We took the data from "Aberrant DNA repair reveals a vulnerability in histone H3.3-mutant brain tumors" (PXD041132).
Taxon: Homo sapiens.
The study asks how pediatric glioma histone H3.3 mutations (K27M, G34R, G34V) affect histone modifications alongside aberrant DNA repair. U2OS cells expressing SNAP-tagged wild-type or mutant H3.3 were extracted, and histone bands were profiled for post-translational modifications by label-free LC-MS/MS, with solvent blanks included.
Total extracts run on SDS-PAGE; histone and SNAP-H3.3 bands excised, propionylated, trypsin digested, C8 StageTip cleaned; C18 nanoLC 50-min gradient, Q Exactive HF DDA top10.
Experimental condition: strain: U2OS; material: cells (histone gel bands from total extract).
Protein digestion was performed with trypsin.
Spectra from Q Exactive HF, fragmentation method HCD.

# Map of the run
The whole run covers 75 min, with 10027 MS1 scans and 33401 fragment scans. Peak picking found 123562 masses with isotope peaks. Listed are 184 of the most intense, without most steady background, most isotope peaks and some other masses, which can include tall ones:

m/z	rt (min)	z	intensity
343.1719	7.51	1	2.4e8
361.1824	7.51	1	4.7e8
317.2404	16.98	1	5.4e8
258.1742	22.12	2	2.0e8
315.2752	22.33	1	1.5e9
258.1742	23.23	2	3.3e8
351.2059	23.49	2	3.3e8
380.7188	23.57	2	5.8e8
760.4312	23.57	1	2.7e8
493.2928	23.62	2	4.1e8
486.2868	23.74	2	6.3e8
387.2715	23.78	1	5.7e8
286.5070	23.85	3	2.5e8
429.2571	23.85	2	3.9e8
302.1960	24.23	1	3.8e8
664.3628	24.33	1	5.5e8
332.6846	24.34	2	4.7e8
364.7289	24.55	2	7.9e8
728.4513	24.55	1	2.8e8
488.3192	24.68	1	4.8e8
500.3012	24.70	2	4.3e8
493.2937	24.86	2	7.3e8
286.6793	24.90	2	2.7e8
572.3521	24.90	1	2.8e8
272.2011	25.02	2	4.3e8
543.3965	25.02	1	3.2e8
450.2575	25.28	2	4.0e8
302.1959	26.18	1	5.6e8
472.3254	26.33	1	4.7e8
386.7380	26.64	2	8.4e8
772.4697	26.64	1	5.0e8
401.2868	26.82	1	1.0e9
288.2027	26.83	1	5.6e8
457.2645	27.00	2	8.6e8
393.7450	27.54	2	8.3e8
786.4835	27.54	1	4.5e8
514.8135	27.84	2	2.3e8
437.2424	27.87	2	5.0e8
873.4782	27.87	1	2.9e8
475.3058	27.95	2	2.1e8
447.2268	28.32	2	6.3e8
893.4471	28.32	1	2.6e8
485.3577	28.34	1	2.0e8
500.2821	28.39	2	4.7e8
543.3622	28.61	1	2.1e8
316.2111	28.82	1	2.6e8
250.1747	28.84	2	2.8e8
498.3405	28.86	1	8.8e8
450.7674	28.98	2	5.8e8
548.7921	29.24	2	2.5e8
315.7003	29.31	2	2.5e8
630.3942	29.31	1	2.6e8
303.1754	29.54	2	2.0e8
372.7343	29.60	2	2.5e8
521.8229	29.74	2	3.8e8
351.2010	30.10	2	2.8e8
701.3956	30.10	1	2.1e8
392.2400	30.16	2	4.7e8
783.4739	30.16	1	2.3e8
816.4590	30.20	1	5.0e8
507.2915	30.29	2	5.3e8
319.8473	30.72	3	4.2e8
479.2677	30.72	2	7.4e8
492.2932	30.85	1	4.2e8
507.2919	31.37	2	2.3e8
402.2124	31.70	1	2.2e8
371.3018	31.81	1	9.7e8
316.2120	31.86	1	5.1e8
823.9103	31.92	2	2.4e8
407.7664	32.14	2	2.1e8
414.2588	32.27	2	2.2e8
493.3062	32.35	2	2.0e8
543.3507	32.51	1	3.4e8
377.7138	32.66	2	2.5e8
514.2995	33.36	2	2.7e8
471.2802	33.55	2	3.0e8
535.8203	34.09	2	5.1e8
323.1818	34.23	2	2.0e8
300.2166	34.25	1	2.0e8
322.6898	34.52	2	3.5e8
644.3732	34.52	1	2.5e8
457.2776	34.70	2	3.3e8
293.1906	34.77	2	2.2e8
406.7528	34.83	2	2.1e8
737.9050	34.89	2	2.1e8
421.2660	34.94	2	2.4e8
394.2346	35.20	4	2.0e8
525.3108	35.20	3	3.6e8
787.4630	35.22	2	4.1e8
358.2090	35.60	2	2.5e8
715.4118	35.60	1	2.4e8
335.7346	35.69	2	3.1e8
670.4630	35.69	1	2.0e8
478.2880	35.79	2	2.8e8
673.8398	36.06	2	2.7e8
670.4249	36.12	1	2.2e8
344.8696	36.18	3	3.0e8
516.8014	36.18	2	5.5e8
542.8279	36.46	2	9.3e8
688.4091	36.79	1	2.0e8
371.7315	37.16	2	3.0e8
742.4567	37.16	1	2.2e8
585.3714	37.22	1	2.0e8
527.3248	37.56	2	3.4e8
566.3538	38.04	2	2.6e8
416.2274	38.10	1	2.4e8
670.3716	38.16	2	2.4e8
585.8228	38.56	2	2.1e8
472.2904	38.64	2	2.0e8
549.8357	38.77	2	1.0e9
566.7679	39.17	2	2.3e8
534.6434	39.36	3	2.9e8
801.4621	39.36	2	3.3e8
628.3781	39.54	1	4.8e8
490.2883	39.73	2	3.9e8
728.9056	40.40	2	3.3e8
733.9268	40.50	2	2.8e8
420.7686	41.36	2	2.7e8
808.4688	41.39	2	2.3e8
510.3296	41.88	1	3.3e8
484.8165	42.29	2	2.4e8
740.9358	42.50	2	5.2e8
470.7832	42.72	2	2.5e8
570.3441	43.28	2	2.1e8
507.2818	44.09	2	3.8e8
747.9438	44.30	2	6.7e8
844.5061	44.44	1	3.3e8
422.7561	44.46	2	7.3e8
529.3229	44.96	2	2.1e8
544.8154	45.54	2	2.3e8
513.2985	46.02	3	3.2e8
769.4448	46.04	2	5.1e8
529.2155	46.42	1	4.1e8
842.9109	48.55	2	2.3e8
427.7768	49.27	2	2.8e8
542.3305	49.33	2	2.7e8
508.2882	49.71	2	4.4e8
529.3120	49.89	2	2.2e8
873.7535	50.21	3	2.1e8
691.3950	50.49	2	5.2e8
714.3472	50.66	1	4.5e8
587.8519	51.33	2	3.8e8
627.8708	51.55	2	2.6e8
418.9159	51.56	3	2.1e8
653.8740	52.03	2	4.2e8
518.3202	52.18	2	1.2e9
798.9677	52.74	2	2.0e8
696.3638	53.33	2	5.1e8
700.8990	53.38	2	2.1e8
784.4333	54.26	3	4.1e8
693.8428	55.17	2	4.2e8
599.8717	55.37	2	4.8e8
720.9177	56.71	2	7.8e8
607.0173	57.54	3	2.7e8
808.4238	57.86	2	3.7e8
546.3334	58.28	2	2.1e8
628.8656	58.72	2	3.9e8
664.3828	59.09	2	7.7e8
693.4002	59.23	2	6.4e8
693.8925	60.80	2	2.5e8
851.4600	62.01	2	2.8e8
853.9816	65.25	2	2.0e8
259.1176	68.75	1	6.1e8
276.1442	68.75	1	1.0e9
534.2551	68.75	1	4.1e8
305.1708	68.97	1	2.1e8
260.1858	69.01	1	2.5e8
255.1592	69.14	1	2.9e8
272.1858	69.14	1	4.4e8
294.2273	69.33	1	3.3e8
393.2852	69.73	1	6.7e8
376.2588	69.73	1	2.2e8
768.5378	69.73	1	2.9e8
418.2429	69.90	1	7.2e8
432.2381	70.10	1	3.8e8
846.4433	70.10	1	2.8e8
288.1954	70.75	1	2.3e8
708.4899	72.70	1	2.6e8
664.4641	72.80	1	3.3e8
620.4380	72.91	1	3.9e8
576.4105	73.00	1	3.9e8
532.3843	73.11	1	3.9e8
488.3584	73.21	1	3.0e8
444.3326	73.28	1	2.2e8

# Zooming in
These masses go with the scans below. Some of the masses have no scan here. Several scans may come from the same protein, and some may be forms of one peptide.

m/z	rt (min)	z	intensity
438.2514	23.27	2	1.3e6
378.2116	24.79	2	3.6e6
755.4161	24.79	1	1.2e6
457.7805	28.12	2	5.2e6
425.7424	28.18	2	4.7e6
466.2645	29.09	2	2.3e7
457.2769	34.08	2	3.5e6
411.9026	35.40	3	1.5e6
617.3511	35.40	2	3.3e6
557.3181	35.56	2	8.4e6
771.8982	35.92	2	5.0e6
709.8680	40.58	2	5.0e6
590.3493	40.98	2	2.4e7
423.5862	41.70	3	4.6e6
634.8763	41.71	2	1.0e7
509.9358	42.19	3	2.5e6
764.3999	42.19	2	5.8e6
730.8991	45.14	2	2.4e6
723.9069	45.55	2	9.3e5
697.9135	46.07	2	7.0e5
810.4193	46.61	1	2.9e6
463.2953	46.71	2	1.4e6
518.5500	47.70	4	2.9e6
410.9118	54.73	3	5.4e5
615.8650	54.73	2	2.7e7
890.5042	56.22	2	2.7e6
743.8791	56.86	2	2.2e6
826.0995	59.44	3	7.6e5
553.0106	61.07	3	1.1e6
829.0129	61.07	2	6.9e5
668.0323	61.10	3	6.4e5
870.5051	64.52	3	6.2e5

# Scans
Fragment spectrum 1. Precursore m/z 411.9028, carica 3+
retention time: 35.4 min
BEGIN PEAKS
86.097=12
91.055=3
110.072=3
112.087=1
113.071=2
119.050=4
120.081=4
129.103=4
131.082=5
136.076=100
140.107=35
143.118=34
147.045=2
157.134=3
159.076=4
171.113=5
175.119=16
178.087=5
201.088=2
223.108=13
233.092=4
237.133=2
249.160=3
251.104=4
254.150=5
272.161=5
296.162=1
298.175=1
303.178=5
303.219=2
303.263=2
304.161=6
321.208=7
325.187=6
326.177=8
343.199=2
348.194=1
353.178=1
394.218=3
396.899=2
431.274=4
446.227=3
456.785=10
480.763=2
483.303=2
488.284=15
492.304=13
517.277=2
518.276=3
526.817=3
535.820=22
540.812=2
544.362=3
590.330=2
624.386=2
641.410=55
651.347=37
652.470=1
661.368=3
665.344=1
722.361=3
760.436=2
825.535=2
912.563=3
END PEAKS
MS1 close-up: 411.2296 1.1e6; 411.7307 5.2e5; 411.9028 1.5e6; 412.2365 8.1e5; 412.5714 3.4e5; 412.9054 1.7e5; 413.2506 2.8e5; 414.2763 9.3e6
Match: YSASK[Propionyl]PLKGAR
Assignment confidence: 0.90
What each peak is:
175.119 y(1)+
303.178 y(3)+
431.274 y(4)+
544.362 y(5)+
641.410 y(6)+
321.208 y(6)++
825.535 y(7)+
912.563 y(8)+
456.785 y(8)++
492.304 y(9)++
535.820 y(10)++
251.104 b(2)+
624.386 y(6)-NH3+
483.303 y(9)-H2O++
526.817 y(10)-H2O++
233.092 b(2)-H2O+
223.108 a(2)+
131.082 int. SA-CO
159.076 int. SA
254.150 int. SK[Propionyl]-H2O
272.161 int. SK[Propionyl]
325.187 int. ASK[Propionyl]-H2O
343.199 int. ASK[Propionyl]
86.097 imm. L/I
112.087 imm. R-NH3
136.076 imm. Y

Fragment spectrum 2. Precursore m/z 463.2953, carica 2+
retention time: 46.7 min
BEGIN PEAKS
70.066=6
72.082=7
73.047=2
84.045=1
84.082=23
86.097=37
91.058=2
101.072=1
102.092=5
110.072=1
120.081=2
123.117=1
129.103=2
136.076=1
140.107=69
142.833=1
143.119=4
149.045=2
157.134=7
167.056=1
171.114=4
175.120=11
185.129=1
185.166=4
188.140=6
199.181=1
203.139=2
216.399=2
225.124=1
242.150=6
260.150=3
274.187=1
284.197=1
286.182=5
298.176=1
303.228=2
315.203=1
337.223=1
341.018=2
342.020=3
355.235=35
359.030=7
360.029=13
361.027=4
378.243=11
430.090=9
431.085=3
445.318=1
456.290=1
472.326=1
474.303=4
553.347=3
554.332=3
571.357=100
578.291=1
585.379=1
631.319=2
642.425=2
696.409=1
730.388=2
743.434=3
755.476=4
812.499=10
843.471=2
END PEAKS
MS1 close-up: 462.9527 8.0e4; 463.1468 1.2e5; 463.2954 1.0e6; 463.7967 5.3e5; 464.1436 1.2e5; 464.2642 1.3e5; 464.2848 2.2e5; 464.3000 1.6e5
Match: LGK[Propionyl]PSLVR
Assignment confidence: 0.90
What each peak is:
175.120 y(1)+
274.187 y(2)+
474.303 y(4)+
571.357 y(5)+
286.182 y(5)++
755.476 y(6)+
378.243 y(6)++
812.499 y(7)+
171.114 b(2)+
355.235 b(3)+
456.290 y(4)-H2O+
553.347 y(5)-H2O+
554.332 y(5)-NH3+
337.223 b(3)-H2O+
143.119 a(2)+
242.150 int. GK[Propionyl]
298.176 int. PSL
70.066 imm. P
72.082 imm. V
86.097 imm. L/I

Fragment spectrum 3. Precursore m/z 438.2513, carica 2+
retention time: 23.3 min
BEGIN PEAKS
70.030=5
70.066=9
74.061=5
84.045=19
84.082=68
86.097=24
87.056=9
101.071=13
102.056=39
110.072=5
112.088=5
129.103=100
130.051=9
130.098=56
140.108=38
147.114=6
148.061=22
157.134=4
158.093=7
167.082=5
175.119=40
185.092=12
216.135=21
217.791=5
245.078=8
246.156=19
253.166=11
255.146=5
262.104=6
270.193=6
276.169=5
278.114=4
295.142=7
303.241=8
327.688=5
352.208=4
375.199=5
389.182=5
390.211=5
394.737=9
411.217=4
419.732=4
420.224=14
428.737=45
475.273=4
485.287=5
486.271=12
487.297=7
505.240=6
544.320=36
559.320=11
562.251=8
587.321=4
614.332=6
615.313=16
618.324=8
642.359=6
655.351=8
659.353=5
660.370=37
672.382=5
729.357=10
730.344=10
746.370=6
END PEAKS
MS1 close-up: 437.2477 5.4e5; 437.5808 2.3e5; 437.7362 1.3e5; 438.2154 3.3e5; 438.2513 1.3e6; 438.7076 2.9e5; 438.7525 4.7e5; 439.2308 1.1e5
Match: SKTK[Propionyl]EAR
Assignment confidence: 0.90
What each peak is:
175.119 y(1)+
246.156 y(2)+
375.199 y(3)+
559.320 y(4)+
660.370 y(5)+
394.737 y(6)++
216.135 b(2)+
158.093 y(1)-NH3+
642.359 y(5)-H2O+
74.061 imm. T
84.045 imm. E-H2O
84.082 imm. K-NH3
102.056 imm. E
112.088 imm. R-NH3

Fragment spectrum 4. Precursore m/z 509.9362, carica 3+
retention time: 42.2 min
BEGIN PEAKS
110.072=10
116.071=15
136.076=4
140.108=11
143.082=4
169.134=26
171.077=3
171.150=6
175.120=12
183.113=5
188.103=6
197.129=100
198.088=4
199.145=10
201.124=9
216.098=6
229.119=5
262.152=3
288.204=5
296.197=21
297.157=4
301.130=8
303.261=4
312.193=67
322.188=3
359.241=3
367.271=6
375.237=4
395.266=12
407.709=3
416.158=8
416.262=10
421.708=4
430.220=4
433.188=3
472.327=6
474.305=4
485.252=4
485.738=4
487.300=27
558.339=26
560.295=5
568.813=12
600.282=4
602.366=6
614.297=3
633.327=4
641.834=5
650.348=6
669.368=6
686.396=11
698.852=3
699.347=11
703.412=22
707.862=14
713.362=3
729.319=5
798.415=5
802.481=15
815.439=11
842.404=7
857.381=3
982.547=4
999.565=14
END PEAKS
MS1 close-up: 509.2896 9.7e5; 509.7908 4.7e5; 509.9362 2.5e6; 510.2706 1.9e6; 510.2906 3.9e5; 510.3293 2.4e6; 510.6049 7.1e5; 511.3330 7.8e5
Match: LDYHK[Propionyl]EQAAQLR
Assignment confidence: 0.90
What each peak is:
175.120 y(1)+
288.204 y(2)+
416.262 y(3)+
487.300 y(4)+
558.339 y(5)+
686.396 y(6)+
815.439 y(7)+
999.565 y(8)+
568.813 y(9)++
650.348 y(10)++
707.862 y(11)++
229.119 b(2)+
713.362 b(5)+
842.404 b(6)+
421.708 b(6)++
485.738 b(7)++
669.368 y(6)-NH3+
798.415 y(7)-NH3+
982.547 y(8)-NH3+
560.295 y(9)-NH3++
641.834 y(10)-NH3++
698.852 y(11)-H2O++
699.347 y(11)-NH3++
201.124 a(2)+
416.158 int. DYH
485.252 int. YHK[Propionyl]
600.282 int. DYHK[Propionyl]
614.297 int. YHK[Propionyl]E
110.072 imm. H
136.076 imm. Y

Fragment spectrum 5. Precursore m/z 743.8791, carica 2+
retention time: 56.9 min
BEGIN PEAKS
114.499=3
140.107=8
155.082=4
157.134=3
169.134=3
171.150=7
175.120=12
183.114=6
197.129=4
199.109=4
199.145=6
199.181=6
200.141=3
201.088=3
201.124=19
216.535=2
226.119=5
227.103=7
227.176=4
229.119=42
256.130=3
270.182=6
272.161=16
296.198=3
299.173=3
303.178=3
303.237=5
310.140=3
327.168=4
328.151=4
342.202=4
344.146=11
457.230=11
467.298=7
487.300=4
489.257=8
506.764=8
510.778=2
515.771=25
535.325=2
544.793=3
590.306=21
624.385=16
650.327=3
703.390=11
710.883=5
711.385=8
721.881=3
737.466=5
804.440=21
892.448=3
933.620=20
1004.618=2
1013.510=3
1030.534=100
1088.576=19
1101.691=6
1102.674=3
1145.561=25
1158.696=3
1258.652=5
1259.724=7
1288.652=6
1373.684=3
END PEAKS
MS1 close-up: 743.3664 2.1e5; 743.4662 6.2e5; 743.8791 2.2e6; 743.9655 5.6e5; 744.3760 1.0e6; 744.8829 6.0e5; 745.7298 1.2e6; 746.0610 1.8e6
Match: LDIDPETITWQR
Assignment confidence: 0.99
What each peak is:
175.120 y(1)+
303.178 y(2)+
489.257 y(3)+
590.306 y(4)+
703.390 y(5)+
804.440 y(6)+
1030.534 y(8)+
515.771 y(8)++
1145.561 y(9)+
1258.652 y(10)+
1373.684 y(11)+
229.119 b(2)+
342.202 b(3)+
457.230 b(4)+
1013.510 y(8)-NH3+
506.764 y(8)-H2O++
201.124 a(2)+
199.109 int. PE-CO
227.103 int. PE
310.140 int. PET-H2O
328.151 int. PET
344.146 int. DID

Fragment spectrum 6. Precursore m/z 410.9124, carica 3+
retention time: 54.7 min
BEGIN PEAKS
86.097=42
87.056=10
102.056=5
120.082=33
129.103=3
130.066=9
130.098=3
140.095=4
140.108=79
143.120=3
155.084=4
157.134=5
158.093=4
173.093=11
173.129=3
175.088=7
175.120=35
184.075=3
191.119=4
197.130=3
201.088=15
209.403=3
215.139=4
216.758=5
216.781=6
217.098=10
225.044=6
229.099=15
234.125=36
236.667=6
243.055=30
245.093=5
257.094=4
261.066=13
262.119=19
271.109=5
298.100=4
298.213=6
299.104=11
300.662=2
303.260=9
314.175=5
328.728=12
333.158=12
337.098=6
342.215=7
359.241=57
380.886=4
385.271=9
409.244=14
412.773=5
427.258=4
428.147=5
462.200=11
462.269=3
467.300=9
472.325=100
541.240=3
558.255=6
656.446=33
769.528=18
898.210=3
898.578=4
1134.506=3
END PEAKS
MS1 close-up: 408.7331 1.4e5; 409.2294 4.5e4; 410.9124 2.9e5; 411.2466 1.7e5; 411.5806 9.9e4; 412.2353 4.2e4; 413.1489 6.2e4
Match: NFAELK[Propionyl]IK[Propionyl]R
Assignment confidence: 0.90
What each peak is:
175.120 y(1)+
359.241 y(2)+
472.325 y(3)+
236.667 y(3)++
656.446 y(4)+
328.728 y(4)++
769.528 y(5)+
385.271 y(5)++
898.578 y(6)+
262.119 b(2)+
333.158 b(3)+
462.200 b(4)+
158.093 y(1)-NH3+
342.215 y(2)-NH3+
245.093 b(2)-NH3+
558.255 b(5)-NH3+
87.056 a(1)+
234.125 a(2)+
173.093 int. AE-CO
201.088 int. AE
298.213 int. LK[Propionyl]
314.175 int. AEL
409.244 int. ELK[Propionyl]-H2O
427.258 int. ELK[Propionyl]
86.097 imm. L/I
102.056 imm. E
120.082 imm. F

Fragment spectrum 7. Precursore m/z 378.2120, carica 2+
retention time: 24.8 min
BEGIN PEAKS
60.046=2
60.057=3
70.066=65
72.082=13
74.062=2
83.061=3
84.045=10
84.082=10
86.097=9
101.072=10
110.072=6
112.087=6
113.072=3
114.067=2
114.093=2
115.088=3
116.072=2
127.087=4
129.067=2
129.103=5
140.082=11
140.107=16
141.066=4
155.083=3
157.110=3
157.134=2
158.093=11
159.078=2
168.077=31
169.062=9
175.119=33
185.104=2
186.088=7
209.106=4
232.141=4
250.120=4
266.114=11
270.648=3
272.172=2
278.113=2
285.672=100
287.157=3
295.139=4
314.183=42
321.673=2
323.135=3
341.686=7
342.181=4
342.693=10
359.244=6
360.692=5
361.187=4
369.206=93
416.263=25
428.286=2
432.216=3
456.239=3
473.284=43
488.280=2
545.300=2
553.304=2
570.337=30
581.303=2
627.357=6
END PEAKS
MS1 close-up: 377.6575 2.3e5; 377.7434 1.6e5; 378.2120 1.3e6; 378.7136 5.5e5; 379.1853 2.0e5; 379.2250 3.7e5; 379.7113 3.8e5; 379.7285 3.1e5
Match: QGPGGK[Propionyl]R
Assignment confidence: 0.90
What each peak is:
175.119 y(1)+
359.244 y(2)+
416.263 y(3)+
473.284 y(4)+
570.337 y(5)+
285.672 y(5)++
627.357 y(6)+
314.183 y(6)++
186.088 b(2)+
581.303 b(6)+
157.110 y(1)-H2O+
168.077 b(2)-H2O+
169.062 b(2)-NH3+
266.114 b(3)-NH3+
323.135 b(4)-NH3+
101.072 a(1)+
158.093 a(2)+
369.206 parent-H2O++
127.087 int. GP-CO
155.083 int. GP
70.066 imm. P
84.045 imm. Q-NH3
112.087 imm. R-NH3

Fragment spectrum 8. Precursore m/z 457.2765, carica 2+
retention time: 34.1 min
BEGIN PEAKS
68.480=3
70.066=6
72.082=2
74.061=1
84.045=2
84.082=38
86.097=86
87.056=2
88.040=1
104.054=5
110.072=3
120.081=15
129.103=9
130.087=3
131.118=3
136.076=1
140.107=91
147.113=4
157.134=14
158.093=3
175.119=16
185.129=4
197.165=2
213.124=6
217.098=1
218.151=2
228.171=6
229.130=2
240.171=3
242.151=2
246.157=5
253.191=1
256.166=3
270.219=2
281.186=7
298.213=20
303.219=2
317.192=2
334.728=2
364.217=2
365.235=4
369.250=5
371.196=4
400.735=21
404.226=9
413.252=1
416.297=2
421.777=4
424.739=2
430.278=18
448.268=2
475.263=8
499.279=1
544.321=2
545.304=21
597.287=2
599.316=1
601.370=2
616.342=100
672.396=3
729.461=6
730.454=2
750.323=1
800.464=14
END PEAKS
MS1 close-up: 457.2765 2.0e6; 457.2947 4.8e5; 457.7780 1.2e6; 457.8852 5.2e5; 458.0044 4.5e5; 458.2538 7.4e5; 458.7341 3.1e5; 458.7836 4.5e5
Match: LK[Propionyl]ADK[Propionyl]AR
Assignment confidence: 0.90
What each peak is:
175.119 y(1)+
246.157 y(2)+
430.278 y(3)+
545.304 y(4)+
616.342 y(5)+
800.464 y(6)+
400.735 y(6)++
298.213 b(2)+
369.250 b(3)+
158.093 y(1)-NH3+
229.130 y(2)-NH3+
413.252 y(3)-NH3+
599.316 y(5)-NH3+
281.186 b(2)-NH3+
270.219 a(2)+
448.268 parent-H2O++
228.171 int. K[Propionyl]A-CO
256.166 int. K[Propionyl]A
371.196 int. K[Propionyl]AD
86.097 imm. L/I
88.040 imm. D

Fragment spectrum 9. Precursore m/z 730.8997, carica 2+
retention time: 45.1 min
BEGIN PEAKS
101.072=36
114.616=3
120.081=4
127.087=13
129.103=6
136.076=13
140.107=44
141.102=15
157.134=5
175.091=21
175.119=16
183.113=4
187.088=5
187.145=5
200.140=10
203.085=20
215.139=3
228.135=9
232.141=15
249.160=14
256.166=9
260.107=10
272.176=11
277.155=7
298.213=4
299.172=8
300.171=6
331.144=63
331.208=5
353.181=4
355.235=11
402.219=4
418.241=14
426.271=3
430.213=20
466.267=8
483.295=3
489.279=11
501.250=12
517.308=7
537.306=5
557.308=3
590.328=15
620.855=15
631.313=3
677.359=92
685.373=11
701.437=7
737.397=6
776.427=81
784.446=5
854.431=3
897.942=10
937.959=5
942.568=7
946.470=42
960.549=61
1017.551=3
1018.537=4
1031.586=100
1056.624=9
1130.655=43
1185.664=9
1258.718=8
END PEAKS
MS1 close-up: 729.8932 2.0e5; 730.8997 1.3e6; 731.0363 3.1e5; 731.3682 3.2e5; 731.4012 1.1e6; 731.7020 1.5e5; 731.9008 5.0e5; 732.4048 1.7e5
Match: AMQVAK[Propionyl]VSTASVGR
Assignment confidence: 0.90
What each peak is:
175.119 y(1)+
232.141 y(2)+
331.208 y(3)+
418.241 y(4)+
489.279 y(5)+
590.328 y(6)+
677.359 y(7)+
776.427 y(8)+
960.549 y(9)+
1031.586 y(10)+
1130.655 y(11)+
1258.718 y(12)+
203.085 b(2)+
331.144 b(3)+
430.213 b(4)+
501.250 b(5)+
685.373 b(6)+
784.446 b(7)+
620.855 y(12)-H2O++
175.091 a(2)+
402.219 a(4)+
200.140 int. QV-CO
228.135 int. QV
256.166 int. AK[Propionyl]
260.107 int. MQ
299.172 int. QVA
355.235 int. VAK[Propionyl]
483.295 int. QVAK[Propionyl]
101.072 imm. Q

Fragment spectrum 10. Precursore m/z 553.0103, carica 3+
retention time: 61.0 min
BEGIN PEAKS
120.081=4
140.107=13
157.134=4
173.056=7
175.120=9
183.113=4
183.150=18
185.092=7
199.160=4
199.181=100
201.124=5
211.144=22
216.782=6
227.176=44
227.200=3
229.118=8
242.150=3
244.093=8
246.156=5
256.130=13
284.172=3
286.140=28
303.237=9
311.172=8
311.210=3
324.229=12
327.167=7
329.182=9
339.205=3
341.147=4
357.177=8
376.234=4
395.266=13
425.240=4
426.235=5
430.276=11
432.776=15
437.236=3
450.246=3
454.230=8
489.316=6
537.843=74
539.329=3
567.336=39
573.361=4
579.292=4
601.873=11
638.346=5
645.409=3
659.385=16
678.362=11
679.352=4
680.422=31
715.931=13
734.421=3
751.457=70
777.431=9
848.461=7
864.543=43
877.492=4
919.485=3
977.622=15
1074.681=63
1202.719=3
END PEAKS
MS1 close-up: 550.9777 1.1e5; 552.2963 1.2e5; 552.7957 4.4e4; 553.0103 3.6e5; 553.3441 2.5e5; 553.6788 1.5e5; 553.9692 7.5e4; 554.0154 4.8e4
Match: LLLDGAPLIAIHK[Propionyl]AR
Assignment confidence: 0.90
What each peak is:
175.120 y(1)+
246.156 y(2)+
430.276 y(3)+
567.336 y(4)+
284.172 y(4)++
680.422 y(5)+
751.457 y(6)+
376.234 y(6)++
864.543 y(7)+
432.776 y(7)++
489.316 y(8)++
1074.681 y(9)+
537.843 y(9)++
573.361 y(10)++
601.873 y(11)++
659.385 y(12)++
715.931 y(13)++
227.176 b(2)+
199.181 a(2)+
173.056 int. DG
183.150 int. PL-CO
201.124 int. LD-CO
211.144 int. PL
229.118 int. LD
244.093 int. DGA
286.140 int. LDG
324.229 int. PLI
339.205 int. GAPL
341.147 int. DGAP
357.177 int. LDGA
395.266 int. APLI
645.409 int. PLIAIH

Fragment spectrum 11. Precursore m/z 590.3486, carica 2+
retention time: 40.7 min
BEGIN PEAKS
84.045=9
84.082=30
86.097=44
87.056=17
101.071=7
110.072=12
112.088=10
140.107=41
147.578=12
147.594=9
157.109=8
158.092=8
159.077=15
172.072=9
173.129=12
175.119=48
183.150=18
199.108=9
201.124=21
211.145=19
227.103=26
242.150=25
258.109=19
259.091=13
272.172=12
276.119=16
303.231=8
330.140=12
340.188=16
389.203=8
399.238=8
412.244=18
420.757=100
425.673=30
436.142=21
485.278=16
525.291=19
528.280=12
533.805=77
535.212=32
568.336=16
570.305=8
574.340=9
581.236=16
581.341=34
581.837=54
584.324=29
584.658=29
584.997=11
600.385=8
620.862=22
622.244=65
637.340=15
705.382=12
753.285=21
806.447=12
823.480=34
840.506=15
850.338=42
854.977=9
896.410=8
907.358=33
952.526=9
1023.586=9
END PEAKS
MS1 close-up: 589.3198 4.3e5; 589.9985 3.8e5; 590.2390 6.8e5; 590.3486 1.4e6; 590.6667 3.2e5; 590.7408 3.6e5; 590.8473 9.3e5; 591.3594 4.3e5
Match: LPEPTTRLPR
Assignment confidence: 0.99
What each peak is:
175.119 y(1)+
272.172 y(2)+
840.506 y(7)+
420.757 y(7)++
485.278 y(8)++
533.805 y(9)++
211.145 b(2)+
340.188 b(3)+
157.109 y(1)-H2O+
158.092 y(1)-NH3+
823.480 y(7)-NH3+
412.244 y(7)-NH3++
952.526 y(8)-NH3+
525.291 y(9)-NH3++
183.150 a(2)+
581.341 parent-H2O++
581.837 parent-NH3++
84.045 imm. E-H2O
86.097 imm. L/I
112.088 imm. R-NH3

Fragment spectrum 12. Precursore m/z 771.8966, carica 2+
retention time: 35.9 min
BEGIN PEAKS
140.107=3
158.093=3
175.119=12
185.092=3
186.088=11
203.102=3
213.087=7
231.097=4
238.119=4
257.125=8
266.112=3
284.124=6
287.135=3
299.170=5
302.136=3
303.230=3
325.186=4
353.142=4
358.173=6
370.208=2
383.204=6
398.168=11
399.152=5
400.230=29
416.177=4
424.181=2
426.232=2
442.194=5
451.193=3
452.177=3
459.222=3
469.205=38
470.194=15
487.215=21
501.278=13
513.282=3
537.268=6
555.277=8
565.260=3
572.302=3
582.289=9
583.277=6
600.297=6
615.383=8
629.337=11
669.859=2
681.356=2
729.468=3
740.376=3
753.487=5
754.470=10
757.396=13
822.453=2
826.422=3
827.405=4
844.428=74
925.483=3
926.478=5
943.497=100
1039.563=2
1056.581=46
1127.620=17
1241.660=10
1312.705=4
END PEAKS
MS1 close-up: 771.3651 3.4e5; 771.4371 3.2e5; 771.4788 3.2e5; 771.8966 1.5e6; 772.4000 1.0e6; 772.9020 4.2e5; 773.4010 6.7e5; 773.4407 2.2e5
Match: ETANAIVSQQTPQR
Assignment confidence: 0.99
What each peak is:
175.119 y(1)+
400.230 y(3)+
501.278 y(4)+
629.337 y(5)+
757.396 y(6)+
844.428 y(7)+
943.497 y(8)+
1056.581 y(9)+
1127.620 y(10)+
1241.660 y(11)+
1312.705 y(12)+
231.097 b(2)+
302.136 b(3)+
416.177 b(4)+
487.215 b(5)+
600.297 b(6)+
158.093 y(1)-NH3+
383.204 y(3)-NH3+
740.376 y(6)-NH3+
826.422 y(7)-H2O+
827.405 y(7)-NH3+
925.483 y(8)-H2O+
926.478 y(8)-NH3+
1039.563 y(9)-NH3+
213.087 b(2)-H2O+
284.124 b(3)-H2O+
398.168 b(4)-H2O+
399.152 b(4)-NH3+
469.205 b(5)-H2O+
582.289 b(6)-H2O+
583.277 b(6)-NH3+
681.356 b(7)-H2O+
203.102 a(2)+
459.222 a(5)+
572.302 a(6)+
186.088 int. AN
257.125 int. QQ
287.135 int. TAN
299.170 int. NAI
358.173 int. QQT
370.208 int. ANAI

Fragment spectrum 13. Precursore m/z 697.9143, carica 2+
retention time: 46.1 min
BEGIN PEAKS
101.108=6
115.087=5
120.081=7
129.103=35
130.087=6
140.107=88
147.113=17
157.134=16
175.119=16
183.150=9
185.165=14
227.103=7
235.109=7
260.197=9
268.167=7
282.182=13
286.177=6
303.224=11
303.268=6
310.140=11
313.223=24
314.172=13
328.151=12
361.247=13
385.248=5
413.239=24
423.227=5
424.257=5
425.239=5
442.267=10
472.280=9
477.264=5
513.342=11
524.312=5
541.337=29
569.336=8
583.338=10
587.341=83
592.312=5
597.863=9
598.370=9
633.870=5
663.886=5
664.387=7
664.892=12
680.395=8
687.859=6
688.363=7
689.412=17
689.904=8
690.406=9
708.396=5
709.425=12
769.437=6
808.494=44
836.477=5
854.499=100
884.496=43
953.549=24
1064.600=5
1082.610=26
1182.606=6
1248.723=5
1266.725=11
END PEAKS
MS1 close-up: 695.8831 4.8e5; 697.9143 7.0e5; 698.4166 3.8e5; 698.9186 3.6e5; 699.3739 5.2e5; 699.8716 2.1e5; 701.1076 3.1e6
Match: KK[Propionyl]EVPAVPETLK
Assignment confidence: 0.85
What each peak is:
147.113 y(1)+
260.197 y(2)+
361.247 y(3)+
587.341 y(5)+
854.499 y(8)+
1082.610 y(10)+
1266.725 y(11)+
633.870 y(11)++
313.223 b(2)+
442.267 b(3)+
541.337 b(4)+
709.425 b(6)+
808.494 b(7)+
1248.723 b(11)+
129.103 y(1)-H2O+
130.087 y(1)-NH3+
472.280 y(4)-H2O+
569.336 y(5)-H2O+
1064.600 y(10)-H2O+
424.257 b(3)-H2O+
425.239 b(3)-NH3+
524.312 b(4)-NH3+
101.108 a(1)+
513.342 a(4)+
227.103 int. PE
268.167 int. VPA
286.177 int. K[Propionyl]E-CO
310.140 int. PET-H2O
314.172 int. K[Propionyl]E
328.151 int. PET
413.239 int. K[Propionyl]EV

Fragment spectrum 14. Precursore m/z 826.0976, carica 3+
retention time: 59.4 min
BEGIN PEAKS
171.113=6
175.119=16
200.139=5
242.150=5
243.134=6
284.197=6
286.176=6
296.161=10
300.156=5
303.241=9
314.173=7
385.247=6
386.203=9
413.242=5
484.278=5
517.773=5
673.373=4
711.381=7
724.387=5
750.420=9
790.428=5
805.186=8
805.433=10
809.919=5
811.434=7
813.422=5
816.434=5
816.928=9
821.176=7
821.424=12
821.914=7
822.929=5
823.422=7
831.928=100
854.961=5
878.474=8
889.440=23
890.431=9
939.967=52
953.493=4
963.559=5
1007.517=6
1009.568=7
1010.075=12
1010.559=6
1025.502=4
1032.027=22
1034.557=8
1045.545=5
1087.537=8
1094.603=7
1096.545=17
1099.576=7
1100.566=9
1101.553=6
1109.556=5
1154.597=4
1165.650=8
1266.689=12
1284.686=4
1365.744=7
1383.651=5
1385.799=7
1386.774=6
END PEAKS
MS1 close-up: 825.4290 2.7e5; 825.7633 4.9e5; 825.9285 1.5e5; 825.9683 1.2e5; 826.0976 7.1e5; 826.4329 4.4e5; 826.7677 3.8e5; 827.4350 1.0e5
Match: LGIEK[Propionyl]TDPTTLTDEEINRFAR with an M+1 precursor
Assignment confidence: 0.40
What each peak is:
175.119 y(1)+
517.773 y(8)++
831.928 y(14)++
889.440 y(15)++
939.967 y(16)++
1032.027 y(17)++
1096.545 y(18)++
171.113 b(2)+
284.197 b(3)+
413.242 b(4)+
822.929 y(14)-H2O++
823.422 y(14)-NH3++
1087.537 y(18)-H2O++
385.247 a(4)+
243.134 int. IE
286.176 int. K[Propionyl]T
296.161 int. EK[Propionyl]-H2O
300.156 int. GIE
314.173 int. EK[Propionyl]
484.278 int. GIEK[Propionyl]

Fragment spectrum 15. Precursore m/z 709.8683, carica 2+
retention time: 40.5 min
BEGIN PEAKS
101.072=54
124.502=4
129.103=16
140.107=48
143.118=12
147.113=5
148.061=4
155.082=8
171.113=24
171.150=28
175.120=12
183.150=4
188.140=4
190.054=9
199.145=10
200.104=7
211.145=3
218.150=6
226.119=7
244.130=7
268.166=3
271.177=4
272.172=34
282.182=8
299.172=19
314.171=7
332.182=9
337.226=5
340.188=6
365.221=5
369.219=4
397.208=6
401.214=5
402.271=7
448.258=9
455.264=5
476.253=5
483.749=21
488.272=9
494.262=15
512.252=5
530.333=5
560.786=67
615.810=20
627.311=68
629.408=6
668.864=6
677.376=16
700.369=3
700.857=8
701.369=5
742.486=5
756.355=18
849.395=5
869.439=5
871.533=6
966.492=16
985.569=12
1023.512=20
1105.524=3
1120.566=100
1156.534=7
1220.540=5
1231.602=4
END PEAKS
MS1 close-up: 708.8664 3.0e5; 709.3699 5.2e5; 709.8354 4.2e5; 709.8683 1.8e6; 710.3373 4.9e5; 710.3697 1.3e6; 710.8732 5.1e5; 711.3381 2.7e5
Match: VAQPGPLEPEEPR
Assignment confidence: 0.99
What each peak is:
175.120 y(1)+
272.172 y(2)+
401.214 y(3)+
627.311 y(5)+
756.355 y(6)+
869.439 y(7)+
966.492 y(8)+
483.749 y(8)++
1023.512 y(9)+
1120.566 y(10)+
560.786 y(10)++
171.113 b(2)+
299.172 b(3)+
1231.602 y(11)-NH3+
615.810 y(11)-H2O++
143.118 a(2)+
271.177 a(3)+
700.857 parent-H2O++
155.082 int. PG
183.150 int. PL-CO
200.104 int. AQ
211.145 int. PL
226.119 int. QP
268.166 int. GPL
340.188 int. PLE
365.221 int. PGPL
397.208 int. GPLE
494.262 int. PGPLE
101.072 imm. Q

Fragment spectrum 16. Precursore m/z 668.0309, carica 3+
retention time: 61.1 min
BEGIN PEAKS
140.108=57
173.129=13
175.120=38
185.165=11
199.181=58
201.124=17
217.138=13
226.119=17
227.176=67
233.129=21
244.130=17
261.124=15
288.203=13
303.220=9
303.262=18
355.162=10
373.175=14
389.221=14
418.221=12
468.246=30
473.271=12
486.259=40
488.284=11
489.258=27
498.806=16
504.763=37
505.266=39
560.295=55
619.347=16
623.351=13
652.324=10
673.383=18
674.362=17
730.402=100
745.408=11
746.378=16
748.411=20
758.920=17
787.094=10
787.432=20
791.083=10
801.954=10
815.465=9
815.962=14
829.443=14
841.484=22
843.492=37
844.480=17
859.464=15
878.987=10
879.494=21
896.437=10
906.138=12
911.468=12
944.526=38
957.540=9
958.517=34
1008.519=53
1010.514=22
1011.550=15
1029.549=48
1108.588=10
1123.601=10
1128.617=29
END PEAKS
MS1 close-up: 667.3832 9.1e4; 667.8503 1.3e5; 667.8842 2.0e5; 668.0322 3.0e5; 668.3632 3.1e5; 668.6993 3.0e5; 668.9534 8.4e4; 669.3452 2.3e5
Match: [Acetyl]-SDKLPYKVADIGLAAWGR
Assignment confidence: 0.99
What each peak is:
175.120 y(1)+
418.221 y(3)+
489.258 y(4)+
560.295 y(5)+
673.383 y(6)+
730.402 y(7)+
843.492 y(8)+
958.517 y(9)+
1029.549 y(10)+
1128.617 y(11)+
758.920 y(14)++
815.465 y(15)++
373.175 b(3)+
486.259 b(4)+
746.378 b(6)+
1011.550 y(10)-H2O+
355.162 b(3)-H2O+
468.246 b(4)-H2O+
748.411 b(14)-H2O++
233.129 int. PY-CO
244.130 int. DK
261.124 int. PY
389.221 int. PYK
815.962 y(15)++ isotope

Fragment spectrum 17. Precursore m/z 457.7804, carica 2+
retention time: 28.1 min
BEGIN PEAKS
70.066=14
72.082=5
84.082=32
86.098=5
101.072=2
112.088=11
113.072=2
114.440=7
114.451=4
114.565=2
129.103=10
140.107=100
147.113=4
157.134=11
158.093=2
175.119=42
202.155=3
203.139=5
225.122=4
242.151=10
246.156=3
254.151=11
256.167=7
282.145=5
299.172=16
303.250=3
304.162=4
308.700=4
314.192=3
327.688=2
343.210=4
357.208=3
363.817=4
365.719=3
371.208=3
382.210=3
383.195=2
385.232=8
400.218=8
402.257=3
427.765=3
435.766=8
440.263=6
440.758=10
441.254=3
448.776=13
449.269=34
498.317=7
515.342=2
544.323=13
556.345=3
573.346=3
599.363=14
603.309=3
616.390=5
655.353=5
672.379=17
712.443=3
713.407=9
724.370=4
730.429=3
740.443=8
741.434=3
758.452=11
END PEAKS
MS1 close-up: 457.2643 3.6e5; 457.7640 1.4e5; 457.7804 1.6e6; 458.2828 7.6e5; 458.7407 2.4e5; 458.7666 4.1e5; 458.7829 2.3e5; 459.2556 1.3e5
Match: K[Propionyl]NTLARR
Assignment confidence: 0.75
Other possibilities: [Propionyl]-KNTLARR (confidence 0.15)
Too few site-determining ions to place the modification firmly.
What each peak is for the first candidate:
175.119 y(1)+
402.257 y(3)+
515.342 y(4)+
616.390 y(5)+
308.700 y(5)++
730.429 y(6)+
365.719 y(6)++
299.172 b(2)+
400.218 b(3)+
740.443 b(6)+
158.093 y(1)-NH3+
314.192 y(2)-NH3+
385.232 y(3)-NH3+
498.317 y(4)-NH3+
599.363 y(5)-NH3+
713.407 y(6)-NH3+
357.208 y(6)-NH3++
282.145 b(2)-NH3+
382.210 b(3)-H2O+
383.195 b(3)-NH3+
157.134 a(1)+
712.443 a(6)+
448.776 parent-H2O++
449.269 parent-NH3++
86.098 imm. L/I
112.088 imm. R-NH3

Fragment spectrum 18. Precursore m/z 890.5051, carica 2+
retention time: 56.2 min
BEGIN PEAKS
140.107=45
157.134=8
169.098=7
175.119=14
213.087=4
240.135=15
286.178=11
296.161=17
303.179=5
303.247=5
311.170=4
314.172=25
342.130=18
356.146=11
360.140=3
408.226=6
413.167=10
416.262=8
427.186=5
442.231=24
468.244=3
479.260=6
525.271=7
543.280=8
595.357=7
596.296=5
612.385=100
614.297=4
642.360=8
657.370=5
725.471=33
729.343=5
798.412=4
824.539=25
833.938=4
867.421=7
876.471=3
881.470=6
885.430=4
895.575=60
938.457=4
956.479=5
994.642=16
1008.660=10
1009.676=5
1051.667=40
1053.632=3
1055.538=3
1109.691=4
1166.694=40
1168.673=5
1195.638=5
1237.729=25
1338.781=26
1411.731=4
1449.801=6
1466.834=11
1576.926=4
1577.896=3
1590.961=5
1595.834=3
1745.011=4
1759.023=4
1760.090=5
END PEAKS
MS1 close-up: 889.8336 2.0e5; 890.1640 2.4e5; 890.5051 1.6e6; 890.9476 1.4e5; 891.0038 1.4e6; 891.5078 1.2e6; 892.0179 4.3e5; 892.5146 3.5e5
Match: K[Propionyl]EQTADGVAVIPVLQR
Assignment confidence: 0.85
What each peak is:
175.119 y(1)+
303.179 y(2)+
416.262 y(3)+
612.385 y(5)+
725.471 y(6)+
824.539 y(7)+
895.575 y(8)+
994.642 y(9)+
1051.667 y(10)+
1166.694 y(11)+
1237.729 y(12)+
1338.781 y(13)+
1466.834 y(14)+
314.172 b(2)+
442.231 b(3)+
543.280 b(4)+
729.343 b(6)+
885.430 b(8)+
956.479 b(9)+
1055.538 b(10)+
595.357 y(5)-NH3+
1449.801 y(14)-NH3+
296.161 b(2)-H2O+
525.271 b(4)-H2O+
867.421 b(8)-H2O+
938.457 b(9)-H2O+
157.134 a(1)+
286.178 a(2)+

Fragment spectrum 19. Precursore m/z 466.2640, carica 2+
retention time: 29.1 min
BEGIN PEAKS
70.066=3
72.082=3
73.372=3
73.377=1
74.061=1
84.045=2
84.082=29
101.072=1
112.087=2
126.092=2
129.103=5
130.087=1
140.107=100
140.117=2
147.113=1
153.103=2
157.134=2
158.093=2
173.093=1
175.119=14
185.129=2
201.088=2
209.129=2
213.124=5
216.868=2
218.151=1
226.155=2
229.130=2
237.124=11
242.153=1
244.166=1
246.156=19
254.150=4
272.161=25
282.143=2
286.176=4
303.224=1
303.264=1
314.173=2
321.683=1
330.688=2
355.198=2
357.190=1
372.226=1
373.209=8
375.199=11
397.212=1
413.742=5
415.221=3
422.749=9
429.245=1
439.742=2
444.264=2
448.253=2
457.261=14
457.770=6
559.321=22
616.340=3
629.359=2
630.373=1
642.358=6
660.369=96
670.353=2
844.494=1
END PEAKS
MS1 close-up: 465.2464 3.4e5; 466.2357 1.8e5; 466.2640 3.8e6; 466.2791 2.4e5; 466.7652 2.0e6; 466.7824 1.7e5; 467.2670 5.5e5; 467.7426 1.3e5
Relative to scan 3, this peptide measures about 56.03 Da heavier. Shared peaks include that scan's y(1)+, y(2)+, y(3)+, y(4)+ and y(5)+. Shifted by that mass, divided by the ion's charge: scan 3's b(2)+ to 272.161, y(6)++ to 422.749.
Match: SK[Propionyl]TK[Propionyl]EAR
Assignment confidence: 0.90
What each peak is:
175.119 y(1)+
246.156 y(2)+
375.199 y(3)+
559.321 y(4)+
660.369 y(5)+
330.688 y(5)++
844.494 y(6)+
422.749 y(6)++
272.161 b(2)+
373.209 b(3)+
158.093 y(1)-NH3+
229.130 y(2)-NH3+
357.190 y(3)-H2O+
642.358 y(5)-H2O+
321.683 y(5)-H2O++
413.742 y(6)-H2O++
254.150 b(2)-H2O+
355.198 b(3)-H2O+
244.166 a(2)+
457.261 parent-H2O++
173.093 int. EA-CO
201.088 int. EA
286.176 int. K[Propionyl]T
314.173 int. K[Propionyl]E
397.212 int. TK[Propionyl]E-H2O
415.221 int. TK[Propionyl]E
74.061 imm. T
84.045 imm. E-H2O
112.087 imm. R-NH3

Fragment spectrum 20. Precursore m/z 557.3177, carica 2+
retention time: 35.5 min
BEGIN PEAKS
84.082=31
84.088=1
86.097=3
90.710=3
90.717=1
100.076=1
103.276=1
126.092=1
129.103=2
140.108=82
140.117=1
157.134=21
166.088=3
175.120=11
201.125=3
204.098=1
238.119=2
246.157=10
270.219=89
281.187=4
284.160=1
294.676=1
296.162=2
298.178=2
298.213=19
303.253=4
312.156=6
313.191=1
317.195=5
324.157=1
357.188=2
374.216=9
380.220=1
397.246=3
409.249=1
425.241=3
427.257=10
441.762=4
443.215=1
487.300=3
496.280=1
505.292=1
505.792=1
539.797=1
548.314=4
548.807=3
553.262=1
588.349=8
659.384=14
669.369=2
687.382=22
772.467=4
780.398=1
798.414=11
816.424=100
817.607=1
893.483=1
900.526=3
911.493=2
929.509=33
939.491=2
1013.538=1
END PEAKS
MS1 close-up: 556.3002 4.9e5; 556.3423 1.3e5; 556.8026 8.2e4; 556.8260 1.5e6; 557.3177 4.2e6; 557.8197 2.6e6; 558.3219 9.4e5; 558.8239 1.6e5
Match: K[Propionyl]LEEK[Propionyl]QAR
Assignment confidence: 0.90
What each peak is:
175.120 y(1)+
246.157 y(2)+
374.216 y(3)+
687.382 y(5)+
816.424 y(6)+
929.509 y(7)+
298.213 b(2)+
427.257 b(3)+
357.188 y(3)-NH3+
669.369 y(5)-H2O+
798.414 y(6)-H2O+
911.493 y(7)-H2O+
281.187 b(2)-NH3+
409.249 b(3)-H2O+
157.134 a(1)+
270.219 a(2)+
548.314 parent-H2O++
548.807 parent-NH3++
443.215 int. EEK[Propionyl]
86.097 imm. L/I

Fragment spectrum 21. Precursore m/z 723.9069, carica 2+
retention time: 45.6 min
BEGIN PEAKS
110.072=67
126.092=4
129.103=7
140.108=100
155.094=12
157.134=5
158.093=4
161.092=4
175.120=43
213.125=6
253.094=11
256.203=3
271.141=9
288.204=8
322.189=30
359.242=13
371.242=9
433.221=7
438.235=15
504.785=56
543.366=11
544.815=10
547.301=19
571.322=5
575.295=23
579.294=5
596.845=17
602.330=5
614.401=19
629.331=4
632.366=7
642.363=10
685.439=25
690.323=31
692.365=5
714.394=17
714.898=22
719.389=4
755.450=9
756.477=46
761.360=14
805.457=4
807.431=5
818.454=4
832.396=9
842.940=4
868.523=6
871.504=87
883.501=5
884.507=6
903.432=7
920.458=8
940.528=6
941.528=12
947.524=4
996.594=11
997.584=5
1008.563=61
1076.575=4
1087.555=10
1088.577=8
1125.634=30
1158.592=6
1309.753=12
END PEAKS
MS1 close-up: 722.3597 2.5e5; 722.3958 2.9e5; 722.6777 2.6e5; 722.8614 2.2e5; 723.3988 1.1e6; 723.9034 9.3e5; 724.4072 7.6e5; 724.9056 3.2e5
Match: HK[Propionyl]EQLLAAEPVR
Assignment confidence: 0.90
What each peak is:
175.120 y(1)+
371.242 y(3)+
571.322 y(5)+
642.363 y(6)+
755.450 y(7)+
868.523 y(8)+
996.594 y(9)+
1125.634 y(10)+
1309.753 y(11)+
322.189 b(2)+
579.294 b(4)+
692.365 b(5)+
805.457 b(6)+
947.524 b(8)+
1076.575 b(9)+
158.093 y(1)-NH3+
433.221 b(3)-H2O+
714.898 parent-H2O++
110.072 imm. H

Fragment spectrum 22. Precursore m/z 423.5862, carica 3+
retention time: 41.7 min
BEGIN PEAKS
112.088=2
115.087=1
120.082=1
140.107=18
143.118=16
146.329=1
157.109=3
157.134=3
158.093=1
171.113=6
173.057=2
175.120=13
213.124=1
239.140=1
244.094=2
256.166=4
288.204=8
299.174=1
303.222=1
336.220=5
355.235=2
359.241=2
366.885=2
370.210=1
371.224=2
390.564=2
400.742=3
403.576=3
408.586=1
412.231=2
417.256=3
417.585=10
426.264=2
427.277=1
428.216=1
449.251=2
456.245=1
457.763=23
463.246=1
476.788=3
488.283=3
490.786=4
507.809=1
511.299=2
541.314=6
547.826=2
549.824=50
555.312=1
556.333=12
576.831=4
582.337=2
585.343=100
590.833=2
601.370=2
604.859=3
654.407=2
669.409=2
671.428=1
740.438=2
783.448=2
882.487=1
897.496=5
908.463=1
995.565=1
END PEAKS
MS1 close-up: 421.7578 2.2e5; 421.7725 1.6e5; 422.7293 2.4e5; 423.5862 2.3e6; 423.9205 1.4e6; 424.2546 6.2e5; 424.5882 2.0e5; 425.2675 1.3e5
Match: VAK[Propionyl]NELNRLR
Assignment confidence: 0.90
What each peak is:
175.120 y(1)+
288.204 y(2)+
671.428 y(5)+
336.220 y(5)++
400.742 y(6)++
457.763 y(7)++
549.824 y(8)++
366.885 y(8)+++
585.343 y(9)++
390.564 y(9)+++
171.113 b(2)+
355.235 b(3)+
547.826 b(9)++
157.109 y(1)-H2O+
158.093 y(1)-NH3+
427.277 y(3)-NH3+
654.407 y(5)-NH3+
783.448 y(6)-NH3+
897.496 y(7)-NH3+
449.251 y(7)-NH3++
576.831 y(9)-NH3++
143.118 a(2)+
417.585 parent-H2O+++
244.094 int. NE
256.166 int. AK[Propionyl]
299.174 int. K[Propionyl]N
370.210 int. AK[Propionyl]N
428.216 int. K[Propionyl]NE
112.088 imm. R-NH3

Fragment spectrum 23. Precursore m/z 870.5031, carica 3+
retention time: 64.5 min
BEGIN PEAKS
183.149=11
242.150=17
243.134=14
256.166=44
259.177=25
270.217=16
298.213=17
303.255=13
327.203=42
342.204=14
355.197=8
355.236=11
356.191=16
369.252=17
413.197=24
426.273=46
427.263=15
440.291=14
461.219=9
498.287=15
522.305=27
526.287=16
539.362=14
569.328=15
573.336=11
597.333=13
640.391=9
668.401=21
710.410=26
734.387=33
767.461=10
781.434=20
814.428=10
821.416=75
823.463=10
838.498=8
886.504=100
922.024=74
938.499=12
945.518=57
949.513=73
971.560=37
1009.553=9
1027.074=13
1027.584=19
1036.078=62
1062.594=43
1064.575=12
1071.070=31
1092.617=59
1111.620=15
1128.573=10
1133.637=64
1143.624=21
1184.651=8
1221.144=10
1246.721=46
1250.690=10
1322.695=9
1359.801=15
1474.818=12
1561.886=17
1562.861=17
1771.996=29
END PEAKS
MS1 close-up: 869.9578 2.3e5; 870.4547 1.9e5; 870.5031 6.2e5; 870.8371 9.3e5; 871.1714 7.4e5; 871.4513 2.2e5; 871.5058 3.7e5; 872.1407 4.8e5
Match: VAAK[Propionyl]LEVAPISDIIAIKSPDTFVR
Assignment confidence: 0.90
What each peak is:
522.305 y(4)+
734.387 y(6)+
821.416 y(7)+
949.513 y(8)+
1062.594 y(9)+
1133.637 y(10)+
1246.721 y(11)+
1359.801 y(12)+
1474.818 y(13)+
1561.886 y(14)+
781.434 y(14)++
1771.996 y(16)+
886.504 y(16)++
922.024 y(17)++
971.560 y(18)++
1036.078 y(19)++
1092.617 y(20)++
242.150 b(3)+
426.273 b(4)+
539.362 b(5)+
668.401 b(6)+
767.461 b(7)+
838.498 b(8)+
1250.690 b(12)+
1027.074 y(19)-H2O++
243.134 int. LE
256.166 int. AK[Propionyl]
270.217 int. K[Propionyl]L-CO
298.213 int. K[Propionyl]L
327.203 int. AAK[Propionyl]
342.204 int. LEV
369.252 int. AK[Propionyl]L
440.291 int. AAK[Propionyl]L
526.287 int. PISDI
1027.584 y(19)-H2O++ isotope

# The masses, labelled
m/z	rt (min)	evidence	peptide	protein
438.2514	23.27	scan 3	SKTK[Propionyl]EAR	RPL19
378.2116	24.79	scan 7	QGPGGK[Propionyl]R	RRS1 (or a close relative)
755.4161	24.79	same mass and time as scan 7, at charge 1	QGPGGK[Propionyl]R	RRS1 (or a close relative)
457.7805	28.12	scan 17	K[Propionyl]NTLARR (site uncertain)	RPL19
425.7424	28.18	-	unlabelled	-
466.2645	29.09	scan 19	SK[Propionyl]TK[Propionyl]EAR	RPL19
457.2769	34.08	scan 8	LK[Propionyl]ADK[Propionyl]AR	RPL19 (or a close relative)
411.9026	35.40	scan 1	YSASK[Propionyl]PLKGAR	AHCY
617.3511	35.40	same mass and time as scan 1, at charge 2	YSASK[Propionyl]PLKGAR	AHCY
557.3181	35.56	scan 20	K[Propionyl]LEEK[Propionyl]QAR	DDRGK1
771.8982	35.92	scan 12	ETANAIVSQQTPQR	RFC3
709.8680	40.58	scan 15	VAQPGPLEPEEPR	DDRGK1
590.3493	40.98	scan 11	LPEPTTRLPR	RRS1
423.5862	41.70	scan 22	VAK[Propionyl]NELNRLR	RRS1
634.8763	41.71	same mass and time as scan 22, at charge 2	VAK[Propionyl]NELNRLR	RRS1
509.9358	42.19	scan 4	LDYHK[Propionyl]EQAAQLR	RFC3
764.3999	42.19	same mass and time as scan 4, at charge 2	LDYHK[Propionyl]EQAAQLR	RFC3
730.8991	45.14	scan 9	AMQVAK[Propionyl]VSTASVGR	RRS1
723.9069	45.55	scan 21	HK[Propionyl]EQLLAAEPVR	UBXN6
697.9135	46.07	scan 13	KK[Propionyl]EVPAVPETLK	RPL7
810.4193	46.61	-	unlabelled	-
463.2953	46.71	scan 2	LGK[Propionyl]PSLVR	ATAD3A (or a close relative)
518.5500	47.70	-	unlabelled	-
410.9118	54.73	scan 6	NFAELK[Propionyl]IK[Propionyl]R	RPL7
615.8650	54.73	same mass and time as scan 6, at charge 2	NFAELK[Propionyl]IK[Propionyl]R	RPL7
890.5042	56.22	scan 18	K[Propionyl]EQTADGVAVIPVLQR	NUDT5
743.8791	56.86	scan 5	LDIDPETITWQR	MTHFD1
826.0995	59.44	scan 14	LGIEK[Propionyl]TDPTTLTDEEINRFAR with an M+1 precursor (only a guess)	MTHFD1, if the peptide is right
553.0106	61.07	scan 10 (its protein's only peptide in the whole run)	LLLDGAPLIAIHK[Propionyl]AR	HDHD2 (rests on one peptide)
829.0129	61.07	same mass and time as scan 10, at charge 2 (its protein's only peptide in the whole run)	LLLDGAPLIAIHK[Propionyl]AR	HDHD2 (rests on one peptide)
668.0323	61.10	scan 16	[Acetyl]-SDKLPYKVADIGLAAWGR	AHCY
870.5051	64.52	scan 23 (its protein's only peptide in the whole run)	VAAK[Propionyl]LEVAPISDIIAIKSPDTFVR	ETFA (rests on one peptide)

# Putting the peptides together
- Scans 1 and 16: 2 peptides of Adenosylhomocysteinase (AHCY, P23526). These scans cover residues 2-19 and 39-49 of its 432 residues.
- Scans 3, 8, 17 and 19: 3 peptides of Large ribosomal subunit protein eL19 (RPL19, P84098). These scans cover residues 65-71, 145-151 and 164-170 of its 196 residues. 1 of the peptides could also come from a close relative.
- Scans 4 and 12: 2 peptides of Replication factor C subunit 3 (RFC3, P40938). These scans cover residues 16-27 and 257-270 of its 356 residues.
- Scans 6 and 13: 2 peptides of Large ribosomal subunit protein uL30 (RPL7, P18124). These scans cover residues 8-19 and 24-32 of its 248 residues.
- Scans 7, 9, 11 and 22: 4 peptides of Ribosome biogenesis regulatory protein homolog (RRS1, Q15050). These scans cover residues 92-101, 182-191, 221-234 and 317-323 of its 365 residues. 1 of the peptides could also come from a close relative.
- Scans 15 and 20: 2 peptides of DDRGK domain-containing protein 1 (DDRGK1, Q96HY6). These scans cover residues 47-59 and 124-131 of its 314 residues.